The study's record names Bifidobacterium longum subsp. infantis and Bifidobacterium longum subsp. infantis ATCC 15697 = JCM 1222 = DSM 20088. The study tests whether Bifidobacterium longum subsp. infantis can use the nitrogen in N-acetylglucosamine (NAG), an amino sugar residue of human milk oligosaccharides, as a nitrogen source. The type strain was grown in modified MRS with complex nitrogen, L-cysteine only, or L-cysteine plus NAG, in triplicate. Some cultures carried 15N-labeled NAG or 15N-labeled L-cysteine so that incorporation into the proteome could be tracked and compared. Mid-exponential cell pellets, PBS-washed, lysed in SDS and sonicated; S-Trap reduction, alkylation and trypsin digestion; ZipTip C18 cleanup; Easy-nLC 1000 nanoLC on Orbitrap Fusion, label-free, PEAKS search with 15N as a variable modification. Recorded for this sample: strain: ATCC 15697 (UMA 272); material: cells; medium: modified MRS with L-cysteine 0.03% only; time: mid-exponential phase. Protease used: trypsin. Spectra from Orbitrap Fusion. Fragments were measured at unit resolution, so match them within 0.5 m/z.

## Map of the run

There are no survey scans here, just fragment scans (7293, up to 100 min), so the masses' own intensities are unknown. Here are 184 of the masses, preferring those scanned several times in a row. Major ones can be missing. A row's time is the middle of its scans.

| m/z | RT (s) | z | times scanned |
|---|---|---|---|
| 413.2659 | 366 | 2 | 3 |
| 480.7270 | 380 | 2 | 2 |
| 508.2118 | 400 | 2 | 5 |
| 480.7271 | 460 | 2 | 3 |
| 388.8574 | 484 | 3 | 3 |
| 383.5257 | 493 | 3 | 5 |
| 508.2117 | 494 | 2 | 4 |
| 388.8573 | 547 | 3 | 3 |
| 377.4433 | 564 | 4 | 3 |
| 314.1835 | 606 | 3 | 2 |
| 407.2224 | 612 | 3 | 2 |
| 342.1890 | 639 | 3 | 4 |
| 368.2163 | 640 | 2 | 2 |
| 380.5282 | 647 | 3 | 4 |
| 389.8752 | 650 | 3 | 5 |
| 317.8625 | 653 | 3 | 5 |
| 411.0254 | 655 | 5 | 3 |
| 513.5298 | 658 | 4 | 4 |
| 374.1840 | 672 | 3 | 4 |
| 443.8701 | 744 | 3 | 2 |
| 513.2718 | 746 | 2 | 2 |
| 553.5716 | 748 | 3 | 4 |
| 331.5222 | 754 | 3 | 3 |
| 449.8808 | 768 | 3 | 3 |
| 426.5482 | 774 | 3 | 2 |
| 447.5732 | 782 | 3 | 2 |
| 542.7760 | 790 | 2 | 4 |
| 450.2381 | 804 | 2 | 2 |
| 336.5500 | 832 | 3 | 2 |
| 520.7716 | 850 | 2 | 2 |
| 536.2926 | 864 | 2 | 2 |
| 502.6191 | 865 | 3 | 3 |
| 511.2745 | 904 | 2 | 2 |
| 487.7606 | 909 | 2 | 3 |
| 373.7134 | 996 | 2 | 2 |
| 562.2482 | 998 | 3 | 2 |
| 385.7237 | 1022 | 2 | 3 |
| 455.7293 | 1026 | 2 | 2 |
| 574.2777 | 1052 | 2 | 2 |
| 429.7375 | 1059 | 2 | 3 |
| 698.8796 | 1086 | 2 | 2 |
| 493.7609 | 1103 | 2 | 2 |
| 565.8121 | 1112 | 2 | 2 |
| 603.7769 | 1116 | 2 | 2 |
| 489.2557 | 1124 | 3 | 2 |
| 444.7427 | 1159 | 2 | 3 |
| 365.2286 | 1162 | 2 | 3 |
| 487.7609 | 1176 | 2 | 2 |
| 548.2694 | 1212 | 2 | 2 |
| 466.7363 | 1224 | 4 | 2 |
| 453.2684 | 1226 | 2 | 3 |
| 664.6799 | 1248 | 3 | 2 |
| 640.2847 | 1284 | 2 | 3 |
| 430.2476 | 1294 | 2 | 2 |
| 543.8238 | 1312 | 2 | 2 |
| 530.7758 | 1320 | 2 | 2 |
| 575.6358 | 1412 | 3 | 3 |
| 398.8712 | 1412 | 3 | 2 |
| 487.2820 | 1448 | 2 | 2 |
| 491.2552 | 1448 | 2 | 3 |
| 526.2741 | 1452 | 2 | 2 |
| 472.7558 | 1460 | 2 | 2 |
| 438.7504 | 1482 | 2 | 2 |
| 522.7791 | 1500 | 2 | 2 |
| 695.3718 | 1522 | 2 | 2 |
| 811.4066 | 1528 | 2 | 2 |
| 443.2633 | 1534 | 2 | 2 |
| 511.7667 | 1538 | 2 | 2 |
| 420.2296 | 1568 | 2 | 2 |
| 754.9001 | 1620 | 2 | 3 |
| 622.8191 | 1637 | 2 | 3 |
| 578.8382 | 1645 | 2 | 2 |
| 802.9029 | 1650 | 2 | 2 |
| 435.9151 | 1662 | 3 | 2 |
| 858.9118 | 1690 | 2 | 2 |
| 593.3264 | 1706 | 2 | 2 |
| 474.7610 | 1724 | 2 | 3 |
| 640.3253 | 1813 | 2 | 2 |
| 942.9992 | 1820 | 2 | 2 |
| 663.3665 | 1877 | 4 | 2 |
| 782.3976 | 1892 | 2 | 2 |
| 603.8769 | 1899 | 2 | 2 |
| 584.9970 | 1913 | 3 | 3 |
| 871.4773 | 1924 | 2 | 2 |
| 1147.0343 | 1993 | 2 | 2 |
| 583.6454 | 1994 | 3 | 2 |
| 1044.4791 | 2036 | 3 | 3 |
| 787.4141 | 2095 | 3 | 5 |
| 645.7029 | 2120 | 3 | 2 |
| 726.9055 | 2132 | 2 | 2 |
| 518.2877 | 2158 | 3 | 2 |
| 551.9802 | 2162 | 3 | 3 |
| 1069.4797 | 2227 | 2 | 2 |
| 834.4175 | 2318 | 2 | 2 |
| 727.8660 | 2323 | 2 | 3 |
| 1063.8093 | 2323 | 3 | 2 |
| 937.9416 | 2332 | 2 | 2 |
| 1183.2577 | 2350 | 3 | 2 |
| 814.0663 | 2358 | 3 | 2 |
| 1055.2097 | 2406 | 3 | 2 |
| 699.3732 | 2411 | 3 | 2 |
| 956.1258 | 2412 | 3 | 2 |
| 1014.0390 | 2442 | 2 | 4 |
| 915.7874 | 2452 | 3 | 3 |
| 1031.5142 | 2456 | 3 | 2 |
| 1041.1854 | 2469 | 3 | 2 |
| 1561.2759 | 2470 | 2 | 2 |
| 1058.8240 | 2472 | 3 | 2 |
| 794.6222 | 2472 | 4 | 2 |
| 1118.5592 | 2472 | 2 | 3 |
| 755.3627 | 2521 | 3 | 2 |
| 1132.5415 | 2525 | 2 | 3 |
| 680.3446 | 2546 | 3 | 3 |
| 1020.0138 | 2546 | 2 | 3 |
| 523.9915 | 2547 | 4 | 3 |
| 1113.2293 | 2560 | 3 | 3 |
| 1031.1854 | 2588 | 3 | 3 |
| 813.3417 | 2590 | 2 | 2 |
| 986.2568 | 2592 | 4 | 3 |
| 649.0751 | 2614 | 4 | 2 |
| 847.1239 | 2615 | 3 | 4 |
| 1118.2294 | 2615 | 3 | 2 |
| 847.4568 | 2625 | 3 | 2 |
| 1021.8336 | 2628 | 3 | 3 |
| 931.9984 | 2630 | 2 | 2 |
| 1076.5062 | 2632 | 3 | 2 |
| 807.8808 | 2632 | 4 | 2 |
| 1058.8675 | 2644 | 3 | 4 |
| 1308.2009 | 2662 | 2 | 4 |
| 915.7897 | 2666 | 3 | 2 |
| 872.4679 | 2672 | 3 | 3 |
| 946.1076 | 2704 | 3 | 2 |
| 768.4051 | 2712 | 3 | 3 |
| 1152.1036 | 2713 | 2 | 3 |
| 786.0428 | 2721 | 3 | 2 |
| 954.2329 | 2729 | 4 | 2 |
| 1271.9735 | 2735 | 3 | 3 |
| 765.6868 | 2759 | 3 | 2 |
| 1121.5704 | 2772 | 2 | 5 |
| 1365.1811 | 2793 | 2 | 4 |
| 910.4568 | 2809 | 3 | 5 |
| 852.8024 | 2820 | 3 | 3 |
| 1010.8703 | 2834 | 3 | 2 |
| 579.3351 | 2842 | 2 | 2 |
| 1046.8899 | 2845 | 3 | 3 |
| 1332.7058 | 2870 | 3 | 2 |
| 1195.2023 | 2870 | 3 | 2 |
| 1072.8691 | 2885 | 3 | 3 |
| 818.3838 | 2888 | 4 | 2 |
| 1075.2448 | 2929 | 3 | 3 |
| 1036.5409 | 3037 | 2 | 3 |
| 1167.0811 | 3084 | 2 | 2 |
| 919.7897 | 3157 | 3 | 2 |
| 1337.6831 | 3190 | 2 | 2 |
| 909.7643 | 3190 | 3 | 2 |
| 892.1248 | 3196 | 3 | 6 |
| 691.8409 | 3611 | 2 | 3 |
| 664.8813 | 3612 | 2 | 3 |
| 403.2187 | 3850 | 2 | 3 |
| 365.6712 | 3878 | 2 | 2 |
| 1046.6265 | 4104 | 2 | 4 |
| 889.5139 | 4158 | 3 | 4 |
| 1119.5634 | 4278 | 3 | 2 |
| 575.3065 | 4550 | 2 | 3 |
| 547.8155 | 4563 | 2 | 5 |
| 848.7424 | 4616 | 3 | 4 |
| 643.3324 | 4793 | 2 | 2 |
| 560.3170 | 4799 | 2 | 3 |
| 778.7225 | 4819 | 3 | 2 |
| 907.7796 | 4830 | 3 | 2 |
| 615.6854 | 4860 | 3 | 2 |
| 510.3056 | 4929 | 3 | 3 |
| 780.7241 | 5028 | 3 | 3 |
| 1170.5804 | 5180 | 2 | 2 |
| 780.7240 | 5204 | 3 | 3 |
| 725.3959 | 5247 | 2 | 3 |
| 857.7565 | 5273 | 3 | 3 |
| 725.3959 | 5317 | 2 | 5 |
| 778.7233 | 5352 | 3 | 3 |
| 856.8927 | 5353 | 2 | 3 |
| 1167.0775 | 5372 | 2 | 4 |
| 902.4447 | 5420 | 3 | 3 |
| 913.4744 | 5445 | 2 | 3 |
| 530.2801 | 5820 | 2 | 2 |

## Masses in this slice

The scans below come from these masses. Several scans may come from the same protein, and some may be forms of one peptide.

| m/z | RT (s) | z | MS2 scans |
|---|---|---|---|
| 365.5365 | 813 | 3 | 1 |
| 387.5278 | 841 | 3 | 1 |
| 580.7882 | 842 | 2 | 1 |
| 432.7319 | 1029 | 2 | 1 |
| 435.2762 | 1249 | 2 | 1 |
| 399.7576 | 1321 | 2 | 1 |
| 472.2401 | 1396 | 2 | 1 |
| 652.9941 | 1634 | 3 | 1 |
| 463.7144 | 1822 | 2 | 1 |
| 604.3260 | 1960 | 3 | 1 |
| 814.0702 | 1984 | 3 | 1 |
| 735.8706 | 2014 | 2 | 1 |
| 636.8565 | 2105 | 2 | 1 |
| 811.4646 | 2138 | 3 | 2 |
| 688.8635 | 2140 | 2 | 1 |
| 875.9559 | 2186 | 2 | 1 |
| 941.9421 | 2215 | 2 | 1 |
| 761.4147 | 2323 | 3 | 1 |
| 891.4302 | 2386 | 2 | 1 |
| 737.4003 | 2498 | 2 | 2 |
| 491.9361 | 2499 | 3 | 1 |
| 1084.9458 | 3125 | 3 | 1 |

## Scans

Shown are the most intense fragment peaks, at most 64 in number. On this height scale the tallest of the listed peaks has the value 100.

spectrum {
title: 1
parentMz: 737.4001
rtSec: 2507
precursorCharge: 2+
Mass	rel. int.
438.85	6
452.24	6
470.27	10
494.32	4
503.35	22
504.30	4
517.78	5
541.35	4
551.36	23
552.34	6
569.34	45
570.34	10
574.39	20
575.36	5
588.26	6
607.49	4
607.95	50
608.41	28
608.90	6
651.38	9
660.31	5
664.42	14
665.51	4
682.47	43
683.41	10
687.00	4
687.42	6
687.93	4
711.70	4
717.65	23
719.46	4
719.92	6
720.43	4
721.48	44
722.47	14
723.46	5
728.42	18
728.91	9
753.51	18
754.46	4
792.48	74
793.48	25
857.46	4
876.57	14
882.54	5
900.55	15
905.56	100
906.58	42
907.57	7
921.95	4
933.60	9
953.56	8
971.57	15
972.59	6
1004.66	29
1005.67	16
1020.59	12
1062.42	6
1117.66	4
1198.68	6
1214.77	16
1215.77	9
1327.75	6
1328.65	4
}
Peak assignments: 452.24 [b5-H2O], 470.27 [b5], 503.35 [y4], 504.30 [y4+i], 541.35 [a6], 551.36 [b6-H2O], 569.34 [b6], 570.34 [b6+i], 574.39 [y5], 575.36 [y5+i], 607.95 [y11^2], 651.38 [y12^2], 664.42 [b7-H2O], 682.47 [b7], 683.41 [b7+i], 721.48 [y6], 722.47 [y6+i], 728.42 [parent-H2O^2], 753.51 [b8], 754.46 [b8+i], 792.48 [y7], 793.48 [y7+i], 882.54 [b9-H2O], 900.55 [b9], 905.56 [y8], 906.58 [y8+i], 953.56 [b10-H2O], 971.57 [b10], 972.59 [b10+i], 1004.66 [y9], 1005.67 [y9+i], 1117.66 [y10], 1198.68 [b12], 1214.77 [y11], 1215.77 [y11+i], 1327.75 [b13], 1328.65 [b13+i]
Candidates: {"N(+0.98)GSPLVIAFANLEK": "98%"}
Source protein: Pyridoxamine 5'-phosphate oxidase-related, FMN-binding (Blon_1007, B7GQM3)

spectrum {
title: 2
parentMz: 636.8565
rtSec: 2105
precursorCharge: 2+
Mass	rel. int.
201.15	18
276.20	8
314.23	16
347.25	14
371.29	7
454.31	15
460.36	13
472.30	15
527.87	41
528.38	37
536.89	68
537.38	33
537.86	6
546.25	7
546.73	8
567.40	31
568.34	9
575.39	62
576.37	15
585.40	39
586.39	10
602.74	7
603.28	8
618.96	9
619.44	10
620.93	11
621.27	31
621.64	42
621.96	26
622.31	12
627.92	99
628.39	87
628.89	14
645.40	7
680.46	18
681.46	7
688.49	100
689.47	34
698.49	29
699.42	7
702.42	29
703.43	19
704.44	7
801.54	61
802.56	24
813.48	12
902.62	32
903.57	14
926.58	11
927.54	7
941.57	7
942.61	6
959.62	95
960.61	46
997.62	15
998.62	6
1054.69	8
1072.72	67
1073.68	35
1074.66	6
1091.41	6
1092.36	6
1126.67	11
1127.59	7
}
Peak assignments: 201.15 [b2], 276.20 [y2], 314.23 [b3], 347.25 [y3], 371.29 [b4], 454.31 [b5-H2O], 460.36 [y4], 472.30 [b5], 536.89 [y10^2], 567.40 [b6-H2O], 568.34 [b6-H2O+i], 575.39 [y5], 576.37 [y5+i], 585.40 [b6], 586.39 [b6+i], 627.92 [parent-H2O^2], 680.46 [b7-H2O], 688.49 [y6], 689.47 [y6+i], 698.49 [b7], 699.42 [b7+i], 801.54 [y7], 802.56 [y7+i], 813.48 [b8], 902.62 [y8], 903.57 [y8+i], 926.58 [b9], 927.54 [b9+i], 941.57 [y9-H2O], 959.62 [y9], 960.61 [y9+i], 997.62 [b10], 998.62 [b10+i], 1054.69 [y10-H2O], 1072.72 [y10], 1073.68 [y10+i], 1126.67 [b11], 1127.59 [b11+i]
Candidates: {"AELGTLLDLAEK": "99%"}
Source protein: Ribonuclease PH (rph, Q8G7I0)

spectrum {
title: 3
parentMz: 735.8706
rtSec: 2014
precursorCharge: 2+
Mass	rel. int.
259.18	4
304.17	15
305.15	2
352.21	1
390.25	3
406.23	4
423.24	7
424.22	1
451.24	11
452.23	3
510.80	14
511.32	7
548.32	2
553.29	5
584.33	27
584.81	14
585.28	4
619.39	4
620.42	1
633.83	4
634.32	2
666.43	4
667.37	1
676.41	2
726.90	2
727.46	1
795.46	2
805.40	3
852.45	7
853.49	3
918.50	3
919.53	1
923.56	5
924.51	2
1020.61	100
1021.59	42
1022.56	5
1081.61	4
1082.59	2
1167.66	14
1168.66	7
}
Peak assignments: 259.18 [y2-NH3], 304.17 [b3], 390.25 [y4], 423.24 [a4], 451.24 [b4], 452.23 [b4+i], 510.80 [y10^2], 548.32 [b5], 553.29 [y5], 584.33 [y11^2], 619.39 [b6], 620.42 [b6+i], 633.83 [y12^2], 666.43 [y6], 667.37 [y6+i], 676.41 [b7], 805.40 [b8], 852.45 [y8], 853.49 [y8+i], 918.50 [b9], 919.53 [b9+i], 923.56 [y9], 924.51 [y9+i], 1020.61 [y10], 1021.59 [y10+i], 1081.61 [b10], 1082.59 [b10+i], 1167.66 [y11], 1168.66 [y11+i]
Candidates: {"GFVFPAGEIYGGTR": "99%"}
Source protein: Glycine--tRNA ligase (glyQS, Q8G7W9)

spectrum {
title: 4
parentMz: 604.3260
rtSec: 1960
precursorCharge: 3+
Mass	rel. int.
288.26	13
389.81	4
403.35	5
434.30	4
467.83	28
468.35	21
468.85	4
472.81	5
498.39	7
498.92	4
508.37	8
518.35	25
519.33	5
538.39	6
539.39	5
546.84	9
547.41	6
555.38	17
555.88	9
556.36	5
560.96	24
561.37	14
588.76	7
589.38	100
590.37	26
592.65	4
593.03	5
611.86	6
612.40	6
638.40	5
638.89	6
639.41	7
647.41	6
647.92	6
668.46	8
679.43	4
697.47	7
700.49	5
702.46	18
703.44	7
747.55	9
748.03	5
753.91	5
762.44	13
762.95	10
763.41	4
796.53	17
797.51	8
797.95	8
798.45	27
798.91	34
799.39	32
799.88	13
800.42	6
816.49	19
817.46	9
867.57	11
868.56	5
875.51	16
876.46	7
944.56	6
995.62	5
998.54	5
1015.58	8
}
Peak assignments: 288.26 [y2], 403.35 [y3], 434.30 [b8^2], 468.35 [b4], 472.81 [y8^2], 498.39 [b9^2], 508.37 [y9^2], 518.35 [y4], 519.33 [y4+i], 555.38 [b10^2], 589.38 [y5], 590.37 [y5+i], 647.41 [b12^2], 679.43 [b6-H2O], 697.47 [b6], 702.46 [y6], 703.44 [y6+i], 762.44 [b14^2], 796.53 [b7], 797.51 [b7+i], 798.45 [y7-H2O], 799.39 [y7-NH3], 816.49 [y7], 817.46 [y7+i], 867.57 [b8], 868.56 [b8+i], 944.56 [y8], 995.62 [b9], 998.54 [y9-NH3], 1015.58 [y9]
Candidates: {"KPELQTVAQNLADDLR": "99%"}
Source protein: Glycine--tRNA ligase (glyQS, Q8G7W9)

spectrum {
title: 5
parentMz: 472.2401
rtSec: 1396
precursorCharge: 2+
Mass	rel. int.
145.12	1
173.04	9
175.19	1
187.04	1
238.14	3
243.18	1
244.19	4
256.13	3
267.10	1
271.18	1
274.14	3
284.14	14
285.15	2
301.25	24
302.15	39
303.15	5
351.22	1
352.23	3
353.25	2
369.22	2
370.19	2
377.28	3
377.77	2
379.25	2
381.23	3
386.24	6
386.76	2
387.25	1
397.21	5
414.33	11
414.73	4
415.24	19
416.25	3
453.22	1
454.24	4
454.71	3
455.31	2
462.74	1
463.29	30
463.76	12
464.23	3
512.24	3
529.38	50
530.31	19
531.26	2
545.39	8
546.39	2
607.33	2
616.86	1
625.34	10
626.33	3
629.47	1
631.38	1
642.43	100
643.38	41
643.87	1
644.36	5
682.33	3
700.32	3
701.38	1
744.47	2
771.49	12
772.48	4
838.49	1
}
Peak assignments: 173.04 [b2], 244.19 [y2], 274.14 [a3], 284.14 [b3-H2O], 301.25 [y3], 302.15 [b3], 386.24 [y7^2], 414.33 [y4], 415.24 [b4], 416.25 [b4+i], 463.29 [parent-H2O^2], 529.38 [y5], 530.31 [b5], 531.26 [b5+i], 625.34 [b6-H2O], 626.33 [b6-H2O+i], 642.43 [y6], 682.33 [b7-H2O], 700.32 [b7], 701.38 [b7+i], 771.49 [y7], 772.48 [y7+i]
Candidates: {"DGELDLGPK": "99%"}
Source protein: Pyridoxamine 5'-phosphate oxidase-related, FMN-binding (Blon_1007, B7GQM3)

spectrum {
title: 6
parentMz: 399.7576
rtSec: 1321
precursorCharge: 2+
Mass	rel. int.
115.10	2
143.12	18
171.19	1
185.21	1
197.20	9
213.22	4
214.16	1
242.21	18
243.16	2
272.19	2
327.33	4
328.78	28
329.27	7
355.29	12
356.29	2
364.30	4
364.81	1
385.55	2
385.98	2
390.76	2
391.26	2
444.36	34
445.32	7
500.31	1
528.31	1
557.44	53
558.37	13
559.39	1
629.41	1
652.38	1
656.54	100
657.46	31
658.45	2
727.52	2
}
Peak assignments: 115.10 [a2], 143.12 [b2], 242.21 [b3], 327.33 [a4], 328.78 [y6^2], 329.27 [y3-H2O], 355.29 [b4], 356.29 [b4+i], 364.30 [y7^2], 390.76 [parent-H2O^2], 444.36 [y4], 445.32 [y4+i], 557.44 [y5], 558.37 [y5+i], 656.54 [y6], 657.46 [y6+i], 727.52 [y7]
Candidates: {"AAVLPLSK": "99%"}
Source protein: Glycine--tRNA ligase (glyQS, Q8G7W9)

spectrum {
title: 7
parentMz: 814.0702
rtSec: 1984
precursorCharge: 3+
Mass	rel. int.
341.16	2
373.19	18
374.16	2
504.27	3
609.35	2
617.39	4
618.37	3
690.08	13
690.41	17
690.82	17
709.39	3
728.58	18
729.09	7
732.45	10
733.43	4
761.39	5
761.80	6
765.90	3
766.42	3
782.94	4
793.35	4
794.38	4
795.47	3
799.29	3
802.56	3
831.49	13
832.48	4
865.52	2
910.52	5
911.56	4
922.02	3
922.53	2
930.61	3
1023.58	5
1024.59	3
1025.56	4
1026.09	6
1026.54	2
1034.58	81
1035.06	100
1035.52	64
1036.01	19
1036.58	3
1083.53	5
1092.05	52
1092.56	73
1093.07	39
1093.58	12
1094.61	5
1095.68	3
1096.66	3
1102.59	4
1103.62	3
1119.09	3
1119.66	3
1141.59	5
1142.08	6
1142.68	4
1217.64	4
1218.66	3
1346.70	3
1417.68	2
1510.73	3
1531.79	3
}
Peak assignments: 341.16 [y3], 373.19 [b4], 374.16 [b4+i], 504.27 [y4], 617.39 [y5], 690.41 [y19^3], 709.39 [y13^2], 728.58 [y20^3], 732.45 [y6], 733.43 [y6+i], 765.90 [y14^2], 793.35 [b8-H2O], 794.38 [b8-NH3], 795.47 [b8-NH3+i], 831.49 [y7], 832.48 [y7+i], 910.52 [b9], 922.02 [y17^2], 930.61 [y8], 1023.58 [b10], 1024.59 [b10+i], 1025.56 [y19-H2O^2], 1034.58 [y19^2], 1092.05 [y20^2], 1102.59 [y10], 1103.62 [y10+i], 1119.09 [b21^2], 1141.59 [y21^2], 1217.64 [y11], 1218.66 [y11+i], 1346.70 [y12], 1417.68 [y13], 1510.73 [b15]
Candidates: {"TGVDPQNVVLAEDGDVVDLYHGK": "99%"}
Source protein: Ribonuclease J (rnj, B7GUF4)

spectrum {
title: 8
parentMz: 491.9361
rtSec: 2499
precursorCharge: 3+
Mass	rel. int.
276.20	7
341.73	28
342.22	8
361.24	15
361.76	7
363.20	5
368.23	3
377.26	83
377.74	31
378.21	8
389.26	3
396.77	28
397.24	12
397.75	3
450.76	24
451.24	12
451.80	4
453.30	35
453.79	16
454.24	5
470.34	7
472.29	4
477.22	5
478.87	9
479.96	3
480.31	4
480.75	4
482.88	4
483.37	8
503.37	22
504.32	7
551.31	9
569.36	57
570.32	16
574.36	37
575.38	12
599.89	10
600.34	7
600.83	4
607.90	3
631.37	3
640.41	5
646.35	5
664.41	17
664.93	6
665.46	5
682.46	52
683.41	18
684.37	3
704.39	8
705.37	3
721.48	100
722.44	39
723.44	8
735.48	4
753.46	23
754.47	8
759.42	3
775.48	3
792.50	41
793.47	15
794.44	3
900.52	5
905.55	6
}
The same neutral mass as scan 1, in a different charge state and at about the same time. Recurring here: scan 1's b8, b9, y4, y5, y6, y7, y8 and y11^2.
Peak assignments: 276.20 [y2], 341.73 [b7^2], 361.24 [y6^2], 377.26 [b8^2], 389.26 [y3], 396.77 [y7^2], 450.76 [b9^2], 453.30 [y8^2], 470.34 [b5], 503.37 [y4], 504.32 [y4+i], 551.31 [b6-H2O], 569.36 [b6], 570.32 [b6+i], 574.36 [y5], 575.38 [y5+i], 599.89 [b12^2], 607.90 [y11^2], 664.41 [b13^2 or b7-H2O], 682.46 [b7], 683.41 [b7+i], 704.39 [y6-NH3], 705.37 [y6-NH3+i], 721.48 [y6], 722.44 [y6+i], 735.48 [b8-H2O], 753.46 [b8], 754.47 [b8+i], 775.48 [y7-NH3], 792.50 [y7], 793.47 [y7+i], 900.52 [b9], 905.55 [y8]
Candidates: {"N(+0.98)GSPLVIAFANLEK": "95%"}
Source protein: Pyridoxamine 5'-phosphate oxidase-related, FMN-binding (Blon_1007, B7GQM3)

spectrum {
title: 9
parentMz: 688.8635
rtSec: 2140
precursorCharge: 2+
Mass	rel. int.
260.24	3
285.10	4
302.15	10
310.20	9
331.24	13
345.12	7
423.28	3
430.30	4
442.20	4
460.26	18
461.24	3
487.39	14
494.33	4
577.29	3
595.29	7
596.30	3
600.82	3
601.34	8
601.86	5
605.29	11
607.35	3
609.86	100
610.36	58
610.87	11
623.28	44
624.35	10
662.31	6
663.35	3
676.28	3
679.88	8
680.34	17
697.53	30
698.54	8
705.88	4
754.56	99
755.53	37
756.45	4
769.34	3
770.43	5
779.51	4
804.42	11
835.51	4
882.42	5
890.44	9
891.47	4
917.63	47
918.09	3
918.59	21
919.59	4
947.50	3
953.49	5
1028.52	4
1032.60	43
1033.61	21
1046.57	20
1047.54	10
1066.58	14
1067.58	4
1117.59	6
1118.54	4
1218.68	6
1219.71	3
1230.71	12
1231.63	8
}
Peak assignments: 260.24 [y2], 331.24 [y3], 345.12 [b3], 430.30 [y4], 442.20 [b4-H2O], 460.26 [b4], 461.24 [b4+i], 487.39 [y5], 595.29 [a5], 605.29 [b5-H2O], 609.86 [y11^2], 623.28 [b5], 624.35 [b5+i], 662.31 [b6-H2O], 663.35 [b6-H2O+i], 679.88 [parent-H2O^2], 680.34 [b6], 697.53 [y7], 698.54 [y7+i], 754.56 [y8], 755.53 [y8+i], 890.44 [b8], 891.47 [b8+i], 917.63 [y9], 947.50 [b9], 1028.52 [b10-H2O], 1032.60 [y10], 1033.61 [y10+i], 1046.57 [b10], 1047.54 [b10+i], 1117.59 [b11], 1118.54 [b11+i], 1218.68 [y11], 1219.71 [y11+i], 1230.71 [b12], 1231.63 [b12+i]
Candidates: {"SAWDYGPLGVALK": "99%"}
Source protein: Glycine--tRNA ligase (glyQS, Q8G7W9)

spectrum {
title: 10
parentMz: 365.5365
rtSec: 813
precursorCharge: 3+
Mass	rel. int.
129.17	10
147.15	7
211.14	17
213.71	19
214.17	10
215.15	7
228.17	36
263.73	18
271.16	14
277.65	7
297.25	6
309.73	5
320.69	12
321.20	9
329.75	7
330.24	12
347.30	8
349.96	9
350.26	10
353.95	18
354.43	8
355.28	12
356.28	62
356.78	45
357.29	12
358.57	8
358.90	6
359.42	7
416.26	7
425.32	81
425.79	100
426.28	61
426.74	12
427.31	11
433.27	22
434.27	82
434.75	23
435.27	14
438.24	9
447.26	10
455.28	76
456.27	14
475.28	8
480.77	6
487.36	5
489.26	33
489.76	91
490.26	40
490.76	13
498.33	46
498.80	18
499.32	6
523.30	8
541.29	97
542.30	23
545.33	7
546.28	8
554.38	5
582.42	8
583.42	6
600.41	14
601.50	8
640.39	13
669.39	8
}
Peak assignments: 129.17 [y1-H2O], 147.15 [y1], 211.14 [b2-NH3], 213.71 [y4^2], 228.17 [b2], 271.16 [y5^2], 277.65 [b5^2], 320.69 [y6^2], 355.28 [y3], 356.28 [b3], 426.28 [y4], 434.27 [y8^2], 438.24 [b4-NH3], 455.28 [b4], 456.27 [b4+i], 498.33 [y9^2], 523.30 [y5-H2O], 541.29 [y5], 542.30 [y5+i], 554.38 [b5], 640.39 [y6], 669.39 [b6]
Candidates: {"VQQVVDAAHK": "99%"}
Source protein: Ribonuclease J (rnj, B7GUF4)

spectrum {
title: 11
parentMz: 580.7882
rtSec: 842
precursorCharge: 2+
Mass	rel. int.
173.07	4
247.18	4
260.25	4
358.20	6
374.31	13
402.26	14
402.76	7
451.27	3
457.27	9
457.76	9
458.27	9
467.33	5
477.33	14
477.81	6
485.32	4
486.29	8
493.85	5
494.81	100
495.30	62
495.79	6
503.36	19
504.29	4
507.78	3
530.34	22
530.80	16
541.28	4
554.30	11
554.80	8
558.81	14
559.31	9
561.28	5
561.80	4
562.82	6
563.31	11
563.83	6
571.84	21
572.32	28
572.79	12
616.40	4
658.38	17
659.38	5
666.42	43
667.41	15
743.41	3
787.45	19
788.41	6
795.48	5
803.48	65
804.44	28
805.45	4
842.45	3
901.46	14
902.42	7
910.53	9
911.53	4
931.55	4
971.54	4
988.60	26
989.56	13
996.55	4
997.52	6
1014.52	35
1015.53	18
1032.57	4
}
Peak assignments: 173.07 [b2], 260.25 [y2], 358.20 [b4], 374.31 [y3], 402.26 [y6^2], 457.27 [y7-H2O^2], 467.33 [a5], 477.33 [b5-H2O], 485.32 [y4-H2O], 494.81 [y8^2], 495.30 [b5], 503.36 [y4], 504.29 [y4+i], 530.34 [y9^2], 571.84 [parent-H2O^2], 658.38 [b6], 659.38 [b6+i], 666.42 [y5], 667.41 [y5+i], 787.45 [b7], 788.41 [b7+i], 803.48 [y6], 804.44 [y6+i], 901.46 [b8], 902.42 [b8+i], 931.55 [y7], 971.54 [y8-NH3], 988.60 [y8], 989.56 [y8+i], 996.55 [b9-H2O], 997.52 [b9-NH3], 1014.52 [b9], 1015.53 [b9+i]
Candidates: {"TAGQHYENLK": "99%"}
Source protein: Pyridoxamine 5'-phosphate oxidase-related, FMN-binding (Blon_1007, B7GQM3)

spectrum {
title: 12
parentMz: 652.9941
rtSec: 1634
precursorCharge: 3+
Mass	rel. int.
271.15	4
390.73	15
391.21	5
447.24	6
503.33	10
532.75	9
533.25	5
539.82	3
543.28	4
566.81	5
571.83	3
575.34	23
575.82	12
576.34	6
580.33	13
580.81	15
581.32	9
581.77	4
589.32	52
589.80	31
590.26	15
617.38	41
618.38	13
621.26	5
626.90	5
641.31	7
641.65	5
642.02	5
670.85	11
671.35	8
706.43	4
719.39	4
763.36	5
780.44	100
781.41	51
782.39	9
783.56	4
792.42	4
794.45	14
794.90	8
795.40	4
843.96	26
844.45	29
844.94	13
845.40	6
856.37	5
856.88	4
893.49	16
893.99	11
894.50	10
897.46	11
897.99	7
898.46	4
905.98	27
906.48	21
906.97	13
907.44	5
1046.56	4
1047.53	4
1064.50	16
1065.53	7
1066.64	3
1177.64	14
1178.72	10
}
Peak assignments: 271.15 [b3], 390.73 [y6^2], 447.24 [y7^2], 503.33 [y4], 532.75 [b10^2], 580.33 [b11-H2O^2], 589.32 [b11^2], 617.38 [y5], 618.38 [y5+i], 670.85 [b12^2], 763.36 [y6-NH3], 780.44 [y6], 781.41 [y6+i], 792.42 [b14^2], 794.45 [y13^2], 843.96 [y14^2], 856.37 [b15^2], 893.49 [y7], 905.98 [b16^2], 1046.56 [b10-H2O], 1047.53 [b10-NH3], 1064.50 [b10], 1065.53 [b10+i], 1177.64 [b11], 1178.72 [b11+i]
Candidates: {"GNVVLHVDDDIYNEQVK": "99%"}
Source protein: Pyridoxamine 5'-phosphate oxidase-related, FMN-binding (Blon_1007, B7GQM3)

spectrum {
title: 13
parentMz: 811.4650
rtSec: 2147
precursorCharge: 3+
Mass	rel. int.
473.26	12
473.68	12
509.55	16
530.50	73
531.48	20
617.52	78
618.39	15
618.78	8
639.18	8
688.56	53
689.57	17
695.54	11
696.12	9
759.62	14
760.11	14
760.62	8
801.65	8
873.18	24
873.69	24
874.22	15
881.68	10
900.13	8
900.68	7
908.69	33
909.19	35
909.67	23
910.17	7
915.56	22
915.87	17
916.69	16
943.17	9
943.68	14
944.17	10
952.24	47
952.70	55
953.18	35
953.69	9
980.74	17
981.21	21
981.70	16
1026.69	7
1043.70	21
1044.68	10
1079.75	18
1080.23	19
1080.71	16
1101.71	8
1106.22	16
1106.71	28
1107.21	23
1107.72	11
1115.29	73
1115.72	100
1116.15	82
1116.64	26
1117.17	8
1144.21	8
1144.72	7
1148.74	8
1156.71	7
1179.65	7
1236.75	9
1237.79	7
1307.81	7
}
Peak assignments: 509.55 [b5], 530.50 [y6], 531.48 [y6+i], 617.52 [y7], 618.39 [y7+i], 639.18 [b12^2], 688.56 [y8], 689.57 [y8+i], 695.54 [b13^2], 759.62 [b14^2], 873.18 [b16^2], 908.69 [b17^2], 915.56 [y10], 943.17 [b18-H2O^2], 952.24 [b18^2], 980.74 [b19^2], 1026.69 [y11-NH3], 1043.70 [y11], 1044.68 [y11+i], 1079.75 [b21^2], 1115.29 [b22^2], 1156.71 [y12]
Candidates: {"KPAVIPVLEVTEIQNLASGPTAGK": "90%"}
Source protein: Pyridoxamine 5'-phosphate oxidase-related, FMN-binding (Blon_1007, B7GQM3)

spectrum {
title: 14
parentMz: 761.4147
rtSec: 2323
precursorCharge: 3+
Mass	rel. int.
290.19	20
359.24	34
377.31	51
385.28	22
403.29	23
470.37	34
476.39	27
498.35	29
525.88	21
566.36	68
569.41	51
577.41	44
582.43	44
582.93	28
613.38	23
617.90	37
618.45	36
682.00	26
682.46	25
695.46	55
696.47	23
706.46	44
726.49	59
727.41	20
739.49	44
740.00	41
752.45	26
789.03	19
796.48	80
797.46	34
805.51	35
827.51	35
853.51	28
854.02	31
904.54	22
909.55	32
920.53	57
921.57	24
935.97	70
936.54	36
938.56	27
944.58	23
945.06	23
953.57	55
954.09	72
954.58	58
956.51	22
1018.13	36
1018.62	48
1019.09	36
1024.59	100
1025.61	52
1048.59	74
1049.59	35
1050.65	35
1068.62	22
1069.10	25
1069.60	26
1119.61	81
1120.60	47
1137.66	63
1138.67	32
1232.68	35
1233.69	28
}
Peak assignments: 377.31 [y3], 403.29 [y7^2], 470.37 [b4], 476.39 [y4], 525.88 [b10^2], 569.41 [b5], 577.41 [y5], 582.43 [b11^2], 617.90 [b12^2], 682.00 [b13^2], 706.46 [y6], 739.49 [b14^2], 789.03 [b15^2], 805.51 [y7], 853.51 [b16^2], 920.53 [y8], 921.57 [y8+i], 944.58 [b18-H2O^2], 953.57 [b18^2], 1018.13 [b19^2], 1048.59 [y9], 1049.59 [y9+i], 1068.62 [b20^2 or y20-H2O^2], 1119.61 [y10], 1120.60 [y10+i], 1232.68 [y11], 1233.69 [y11+i]
Candidates: {"KPMIVPVVADIAQDVETVETK": "99%"}
Source protein: Ribonuclease J (rnj, B7GUF4)

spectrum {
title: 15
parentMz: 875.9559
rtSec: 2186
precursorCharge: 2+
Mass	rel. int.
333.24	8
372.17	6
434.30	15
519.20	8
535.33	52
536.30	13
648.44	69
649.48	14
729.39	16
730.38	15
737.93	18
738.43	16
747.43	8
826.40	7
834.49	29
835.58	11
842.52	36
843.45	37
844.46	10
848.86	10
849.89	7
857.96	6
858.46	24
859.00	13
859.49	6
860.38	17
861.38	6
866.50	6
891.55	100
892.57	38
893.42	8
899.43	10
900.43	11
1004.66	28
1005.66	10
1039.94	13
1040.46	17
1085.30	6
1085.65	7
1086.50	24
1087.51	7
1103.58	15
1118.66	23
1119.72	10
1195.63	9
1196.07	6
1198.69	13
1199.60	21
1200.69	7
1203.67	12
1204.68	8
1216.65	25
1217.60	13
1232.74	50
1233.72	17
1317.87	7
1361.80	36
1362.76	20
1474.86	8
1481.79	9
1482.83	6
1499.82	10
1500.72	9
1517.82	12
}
Peak assignments: 333.24 [y3], 372.17 [b3-H2O], 434.30 [y4], 519.20 [b4], 535.33 [y5], 536.30 [y5+i], 648.44 [y6], 649.48 [y6+i], 729.39 [b6-H2O], 737.93 [y13^2], 747.43 [b6], 834.49 [y7], 835.58 [y7+i], 842.52 [b7-H2O], 843.45 [b7-NH3], 844.46 [b7-NH3+i], 860.38 [b7], 861.38 [b7+i], 891.55 [y8], 892.57 [y8+i], 899.43 [b8-H2O], 900.43 [b8-NH3], 1004.66 [y9], 1005.66 [y9+i], 1085.65 [b9-H2O], 1086.50 [b9-NH3], 1087.51 [b9-NH3+i], 1103.58 [b9], 1118.66 [y10], 1119.72 [y10+i], 1198.69 [b10-H2O], 1199.60 [b10-NH3], 1200.69 [b10-NH3+i], 1216.65 [b10], 1217.60 [b10+i], 1232.74 [y11], 1233.72 [y11+i], 1317.87 [b11], 1361.80 [y12], 1362.76 [y12+i], 1474.86 [y13], 1499.82 [b13-H2O], 1500.72 [b13-H2O+i], 1517.82 [b13]
Candidates: {"EFIENNLGWITTVSK": "99%"}
Source protein: Pyridoxamine 5'-phosphate oxidase-related, FMN-binding (Blon_1007, B7GQM3)

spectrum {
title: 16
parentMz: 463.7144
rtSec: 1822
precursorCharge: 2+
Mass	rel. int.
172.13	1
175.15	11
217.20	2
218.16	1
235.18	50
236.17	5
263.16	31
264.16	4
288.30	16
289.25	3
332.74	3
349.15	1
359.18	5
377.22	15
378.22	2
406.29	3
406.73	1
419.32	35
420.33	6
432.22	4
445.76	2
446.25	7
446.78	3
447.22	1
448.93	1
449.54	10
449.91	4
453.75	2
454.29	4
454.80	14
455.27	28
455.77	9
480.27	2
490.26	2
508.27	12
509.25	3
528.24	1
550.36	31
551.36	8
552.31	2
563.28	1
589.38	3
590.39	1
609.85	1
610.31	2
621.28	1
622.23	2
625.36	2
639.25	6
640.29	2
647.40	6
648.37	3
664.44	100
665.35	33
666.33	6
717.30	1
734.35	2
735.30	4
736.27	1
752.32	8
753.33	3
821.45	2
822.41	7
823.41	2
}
Peak assignments: 175.15 [y1], 235.18 [a2], 263.16 [b2], 288.30 [y2], 332.74 [y5^2], 359.18 [b3-H2O], 377.22 [b3], 378.22 [b3+i], 406.29 [y6^2], 419.32 [y3], 420.33 [y3+i], 454.80 [parent-H2O^2], 508.27 [b4], 509.25 [b4+i], 550.36 [y4], 551.36 [y4+i], 639.25 [b5], 640.29 [b5+i], 647.40 [y5-NH3], 648.37 [y5-NH3+i], 664.44 [y5], 665.35 [y5+i], 735.30 [b6-NH3], 736.27 [b6-NH3+i], 752.32 [b6], 753.33 [b6+i]
Candidates: {"DFNMMLR": "99%"}
Source protein: Glycine--tRNA ligase (glyQS, Q8G7W9)

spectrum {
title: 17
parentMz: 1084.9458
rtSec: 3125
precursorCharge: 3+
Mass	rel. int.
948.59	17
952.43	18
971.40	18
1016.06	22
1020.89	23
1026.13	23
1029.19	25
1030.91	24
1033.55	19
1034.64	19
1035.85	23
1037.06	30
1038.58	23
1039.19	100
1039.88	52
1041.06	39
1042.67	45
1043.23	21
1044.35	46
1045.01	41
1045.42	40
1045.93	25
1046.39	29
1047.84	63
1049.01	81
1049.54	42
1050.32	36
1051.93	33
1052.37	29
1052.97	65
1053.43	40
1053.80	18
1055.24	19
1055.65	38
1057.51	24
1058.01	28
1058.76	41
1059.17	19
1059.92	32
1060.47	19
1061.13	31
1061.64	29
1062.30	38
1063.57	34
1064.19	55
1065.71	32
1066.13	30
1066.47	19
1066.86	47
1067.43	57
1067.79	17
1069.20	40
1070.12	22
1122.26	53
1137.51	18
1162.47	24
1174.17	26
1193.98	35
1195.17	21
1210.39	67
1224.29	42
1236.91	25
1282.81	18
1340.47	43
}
Peak assignments: none
Candidates: not identified

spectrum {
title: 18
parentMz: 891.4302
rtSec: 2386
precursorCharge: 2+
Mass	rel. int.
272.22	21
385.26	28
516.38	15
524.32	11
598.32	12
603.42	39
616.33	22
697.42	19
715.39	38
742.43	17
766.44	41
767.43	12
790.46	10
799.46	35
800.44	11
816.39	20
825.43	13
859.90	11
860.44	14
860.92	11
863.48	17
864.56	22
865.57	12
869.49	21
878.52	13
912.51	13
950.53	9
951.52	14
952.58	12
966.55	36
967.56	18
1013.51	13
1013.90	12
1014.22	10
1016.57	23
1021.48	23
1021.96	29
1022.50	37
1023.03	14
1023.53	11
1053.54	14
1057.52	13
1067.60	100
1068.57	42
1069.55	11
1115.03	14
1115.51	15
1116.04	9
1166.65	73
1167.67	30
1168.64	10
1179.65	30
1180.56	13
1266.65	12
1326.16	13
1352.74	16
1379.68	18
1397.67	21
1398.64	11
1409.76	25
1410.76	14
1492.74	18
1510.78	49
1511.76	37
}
Peak assignments: 272.22 [y2], 385.26 [y3], 516.38 [y4], 598.32 [b6-H2O], 603.42 [y5], 616.33 [b6], 697.42 [b7-H2O], 715.39 [b7], 766.44 [y6], 767.43 [y6+i], 790.46 [y14^2], 816.39 [b8], 869.49 [b9-H2O], 878.52 [y7-NH3], 966.55 [y8], 967.56 [y8+i], 1016.57 [b10], 1067.60 [y9], 1068.57 [y9+i], 1166.65 [y10], 1167.67 [y10+i], 1179.65 [b11], 1180.56 [b11+i], 1266.65 [b12], 1352.74 [y11], 1379.68 [b13-H2O], 1397.67 [b13], 1398.64 [b13+i], 1409.76 [y12], 1410.76 [y12+i], 1492.74 [b14-H2O], 1510.78 [b14], 1511.76 [b14+i]
Candidates: {"DSGLGWVTAEYSMLPR": "99%"}
Source protein: Ribonuclease PH (rph, Q8G7I0)

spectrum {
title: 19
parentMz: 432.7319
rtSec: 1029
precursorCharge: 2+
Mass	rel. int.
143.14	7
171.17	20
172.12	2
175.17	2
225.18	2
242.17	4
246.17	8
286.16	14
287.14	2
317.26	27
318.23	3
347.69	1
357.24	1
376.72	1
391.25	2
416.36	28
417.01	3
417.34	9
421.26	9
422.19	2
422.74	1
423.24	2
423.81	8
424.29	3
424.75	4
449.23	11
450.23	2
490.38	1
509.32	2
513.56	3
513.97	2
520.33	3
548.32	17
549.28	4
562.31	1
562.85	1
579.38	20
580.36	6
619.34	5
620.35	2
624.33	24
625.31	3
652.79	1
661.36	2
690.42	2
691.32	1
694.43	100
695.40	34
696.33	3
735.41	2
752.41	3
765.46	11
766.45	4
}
Peak assignments: 143.14 [a2], 171.17 [b2], 175.17 [y1], 246.17 [y2], 286.16 [b3], 317.26 [y3], 416.36 [y4], 421.26 [a4], 423.81 [parent-H2O^2], 449.23 [b4], 450.23 [b4+i], 520.33 [a5], 548.32 [b5], 549.28 [b5+i], 579.38 [y5], 580.36 [y5+i], 619.34 [b6], 620.35 [b6+i], 690.42 [b7], 691.32 [b7+i], 694.43 [y6], 695.40 [y6+i], 765.46 [y7], 766.45 [y7+i]
Candidates: {"VADYVAAR": "99%"}
Source protein: Glycine--tRNA ligase (glyQS, Q8G7W9)

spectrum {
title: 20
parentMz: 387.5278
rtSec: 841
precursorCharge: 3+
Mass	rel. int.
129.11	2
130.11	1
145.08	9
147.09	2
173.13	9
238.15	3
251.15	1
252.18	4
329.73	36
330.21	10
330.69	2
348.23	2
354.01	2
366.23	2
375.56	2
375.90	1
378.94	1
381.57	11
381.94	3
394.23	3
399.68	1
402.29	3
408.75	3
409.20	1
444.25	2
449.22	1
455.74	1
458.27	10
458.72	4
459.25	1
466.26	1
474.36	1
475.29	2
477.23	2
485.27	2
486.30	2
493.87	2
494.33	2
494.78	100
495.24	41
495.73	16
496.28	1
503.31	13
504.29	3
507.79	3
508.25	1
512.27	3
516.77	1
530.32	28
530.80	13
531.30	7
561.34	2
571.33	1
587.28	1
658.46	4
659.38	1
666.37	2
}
The same neutral mass as scan 11, in a different charge state and at about the same time. The peaks in common include that scan's b2, b6, y4, y6^2, y8^2 and y9^2.
Peak assignments: 145.08 [a2], 173.13 [b2], 252.18 [y4^2], 329.73 [b6^2], 381.57 [parent-H2O^3], 394.23 [b7^2], 402.29 [y6^2], 485.27 [y4-H2O], 494.78 [y8^2], 503.31 [y4], 504.29 [y4+i], 507.79 [b9^2], 530.32 [y9^2], 658.46 [b6], 659.38 [b6+i]
Candidates: {"TAGQHYENLK": "99%"}
Source protein: Pyridoxamine 5'-phosphate oxidase-related, FMN-binding (Blon_1007, B7GQM3)

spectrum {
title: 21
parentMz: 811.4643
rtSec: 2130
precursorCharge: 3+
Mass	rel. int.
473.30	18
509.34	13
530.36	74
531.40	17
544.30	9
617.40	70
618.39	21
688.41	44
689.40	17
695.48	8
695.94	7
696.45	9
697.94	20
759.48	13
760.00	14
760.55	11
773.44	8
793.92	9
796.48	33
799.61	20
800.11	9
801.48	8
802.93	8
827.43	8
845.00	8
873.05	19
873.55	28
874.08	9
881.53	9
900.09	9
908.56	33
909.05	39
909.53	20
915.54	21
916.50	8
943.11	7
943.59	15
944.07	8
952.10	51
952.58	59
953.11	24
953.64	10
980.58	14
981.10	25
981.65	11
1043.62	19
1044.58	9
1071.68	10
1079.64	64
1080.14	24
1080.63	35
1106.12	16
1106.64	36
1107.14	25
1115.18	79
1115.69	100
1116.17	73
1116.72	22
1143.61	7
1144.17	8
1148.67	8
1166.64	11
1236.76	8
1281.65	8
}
Same precursor as scan 13 and at about the same time. Shared peaks include that scan's b19^2, b21^2, b22^2, y6, y7, y8, y10 and y11.
Peak assignments: 473.30 [y5], 509.34 [b5], 530.36 [y6], 531.40 [y6+i], 617.40 [y7], 618.39 [y7+i], 688.41 [y8], 689.40 [y8+i], 695.48 [b13^2], 759.48 [b14^2], 801.48 [y9], 873.05 [b16^2], 908.56 [b17^2], 915.54 [y10], 916.50 [y10+i], 943.11 [b18-H2O^2], 952.10 [b18^2], 980.58 [b19^2], 1043.62 [y11], 1044.58 [y11+i], 1079.64 [b21^2], 1115.18 [b22^2]
Candidates: {"KPAVIPVLEVTEIQNLASGPTAGK": "90%"}
Source protein: Pyridoxamine 5'-phosphate oxidase-related, FMN-binding (Blon_1007, B7GQM3)

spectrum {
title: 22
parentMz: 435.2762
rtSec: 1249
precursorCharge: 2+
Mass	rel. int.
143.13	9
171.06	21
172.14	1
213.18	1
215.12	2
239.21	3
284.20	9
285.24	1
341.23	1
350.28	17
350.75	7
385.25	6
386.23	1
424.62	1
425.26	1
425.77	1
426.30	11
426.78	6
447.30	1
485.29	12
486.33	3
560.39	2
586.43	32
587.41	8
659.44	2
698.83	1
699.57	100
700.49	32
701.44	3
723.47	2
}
Peak assignments: 143.13 [a2], 171.06 [b2], 284.20 [b3], 350.28 [y6^2], 385.25 [b4], 386.23 [b4+i], 426.30 [parent-H2O^2], 485.29 [y4], 486.33 [y4+i], 586.43 [y5], 587.41 [y5+i], 699.57 [y6], 700.49 [y6+i], 723.47 [b7]
Candidates: {"AVITPQIK": "99%"}
Source protein: Pyridoxamine 5'-phosphate oxidase-related, FMN-binding (Blon_1007, B7GQM3)

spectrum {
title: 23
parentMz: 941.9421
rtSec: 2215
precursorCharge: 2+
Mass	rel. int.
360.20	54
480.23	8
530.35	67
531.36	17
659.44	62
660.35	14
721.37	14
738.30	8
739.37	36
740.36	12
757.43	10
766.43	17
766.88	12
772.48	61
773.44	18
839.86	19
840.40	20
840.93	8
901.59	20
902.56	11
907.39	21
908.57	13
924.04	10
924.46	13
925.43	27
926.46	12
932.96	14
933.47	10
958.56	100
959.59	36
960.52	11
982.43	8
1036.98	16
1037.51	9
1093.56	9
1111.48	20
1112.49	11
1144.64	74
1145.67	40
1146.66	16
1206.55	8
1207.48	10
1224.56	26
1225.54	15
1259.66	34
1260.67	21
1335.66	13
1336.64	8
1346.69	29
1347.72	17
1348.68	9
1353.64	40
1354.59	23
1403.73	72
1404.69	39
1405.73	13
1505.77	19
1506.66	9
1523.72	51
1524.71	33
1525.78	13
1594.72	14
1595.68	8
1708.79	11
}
Peak assignments: 360.20 [y3], 480.23 [b4], 530.35 [y5], 531.36 [y5+i], 659.44 [y6], 660.35 [y6+i], 721.37 [b7-H2O], 739.37 [b7], 740.36 [b7+i], 757.43 [y14-H2O^2], 766.43 [y14^2], 772.48 [y7], 773.44 [y7+i], 839.86 [y15^2], 901.59 [y8], 902.56 [y8+i], 907.39 [b8-H2O], 908.57 [b8-H2O+i], 925.43 [b8], 926.46 [b8+i], 932.96 [parent-H2O^2], 958.56 [y9], 959.59 [y9+i], 982.43 [b9], 1093.56 [b10-H2O], 1111.48 [b10], 1112.49 [b10+i], 1144.64 [y10], 1145.67 [y10+i], 1206.55 [b11-H2O], 1207.48 [b11-NH3], 1224.56 [b11], 1225.54 [b11+i], 1259.66 [y11], 1260.67 [y11+i], 1335.66 [b12-H2O], 1346.69 [y12], 1347.72 [y12+i], 1353.64 [b12], 1354.59 [b12+i], 1403.73 [y13], 1404.69 [y13+i], 1505.77 [b14-H2O], 1506.66 [b14-H2O+i], 1523.72 [b14], 1524.71 [b14+i], 1594.72 [b15], 1595.68 [b15+i], 1708.79 [b16]
Candidates: {"FGFQGSDWGELEGIANR": "99%"}
Source protein: Glycine--tRNA ligase (glyQS, Q8G7W9)

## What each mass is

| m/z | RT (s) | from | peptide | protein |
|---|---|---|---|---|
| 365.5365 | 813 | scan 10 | VQQVVDAAHK | rnj |
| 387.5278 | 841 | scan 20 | TAGQHYENLK | Pyridoxamine 5'-phosphate oxidase-related, FMN-binding (B7GQM3) |
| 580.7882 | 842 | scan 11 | TAGQHYENLK | Pyridoxamine 5'-phosphate oxidase-related, FMN-binding (B7GQM3) |
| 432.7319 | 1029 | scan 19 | VADYVAAR | glyQS |
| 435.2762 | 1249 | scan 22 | AVITPQIK | Pyridoxamine 5'-phosphate oxidase-related, FMN-binding (B7GQM3) |
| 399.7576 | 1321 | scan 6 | AAVLPLSK | glyQS |
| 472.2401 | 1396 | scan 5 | DGELDLGPK | Pyridoxamine 5'-phosphate oxidase-related, FMN-binding (B7GQM3) |
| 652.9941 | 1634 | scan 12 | GNVVLHVDDDIYNEQVK | Pyridoxamine 5'-phosphate oxidase-related, FMN-binding (B7GQM3) |
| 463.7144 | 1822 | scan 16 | DFNMMLR | glyQS |
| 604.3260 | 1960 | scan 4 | KPELQTVAQNLADDLR | glyQS |
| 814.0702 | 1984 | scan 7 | TGVDPQNVVLAEDGDVVDLYHGK | rnj |
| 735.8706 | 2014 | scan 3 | GFVFPAGEIYGGTR | glyQS |
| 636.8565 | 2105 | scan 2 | AELGTLLDLAEK | rph |
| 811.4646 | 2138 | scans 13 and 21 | KPAVIPVLEVTEIQNLASGPTAGK | Pyridoxamine 5'-phosphate oxidase-related, FMN-binding (B7GQM3) |
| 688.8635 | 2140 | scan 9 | SAWDYGPLGVALK | glyQS |
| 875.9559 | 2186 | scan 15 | EFIENNLGWITTVSK | Pyridoxamine 5'-phosphate oxidase-related, FMN-binding (B7GQM3) |
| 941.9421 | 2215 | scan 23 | FGFQGSDWGELEGIANR | glyQS |
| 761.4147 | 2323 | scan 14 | KPMIVPVVADIAQDVETVETK | rnj |
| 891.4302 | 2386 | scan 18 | DSGLGWVTAEYSMLPR | rph |
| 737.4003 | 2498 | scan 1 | N(+0.98)GSPLVIAFANLEK | Pyridoxamine 5'-phosphate oxidase-related, FMN-binding (B7GQM3) |
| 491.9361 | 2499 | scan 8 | N(+0.98)GSPLVIAFANLEK | Pyridoxamine 5'-phosphate oxidase-related, FMN-binding (B7GQM3) |
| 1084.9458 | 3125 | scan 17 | not assigned | - |

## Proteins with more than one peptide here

- Scans 1, 5, 8, 11, 12, 13, 15, 20, 21 and 22: 7 peptides of Pyridoxamine 5'-phosphate oxidase-related, FMN-binding (Blon_1007, B7GQM3). These scans cover residues 2-33, 50-73, 81-97 and 106-129 of its 134 residues.
- Scans 2 and 18: 2 peptides of Ribonuclease PH (rph, Q8G7I0). These scans cover residues 60-75 and 221-232 of its 248 residues.
- Scans 3, 4, 6, 9, 16, 19 and 23: 7 peptides of Glycine--tRNA ligase (glyQS, Q8G7W9). These scans cover residues 17-43, 139-145, 273-289, 368-391 and 451-458 of its 490 residues.
- Scans 7, 10 and 14: 3 peptides of Ribonuclease J (rnj, B7GUF4). These scans cover residues 242-251, 410-432 and 546-566 of its 566 residues.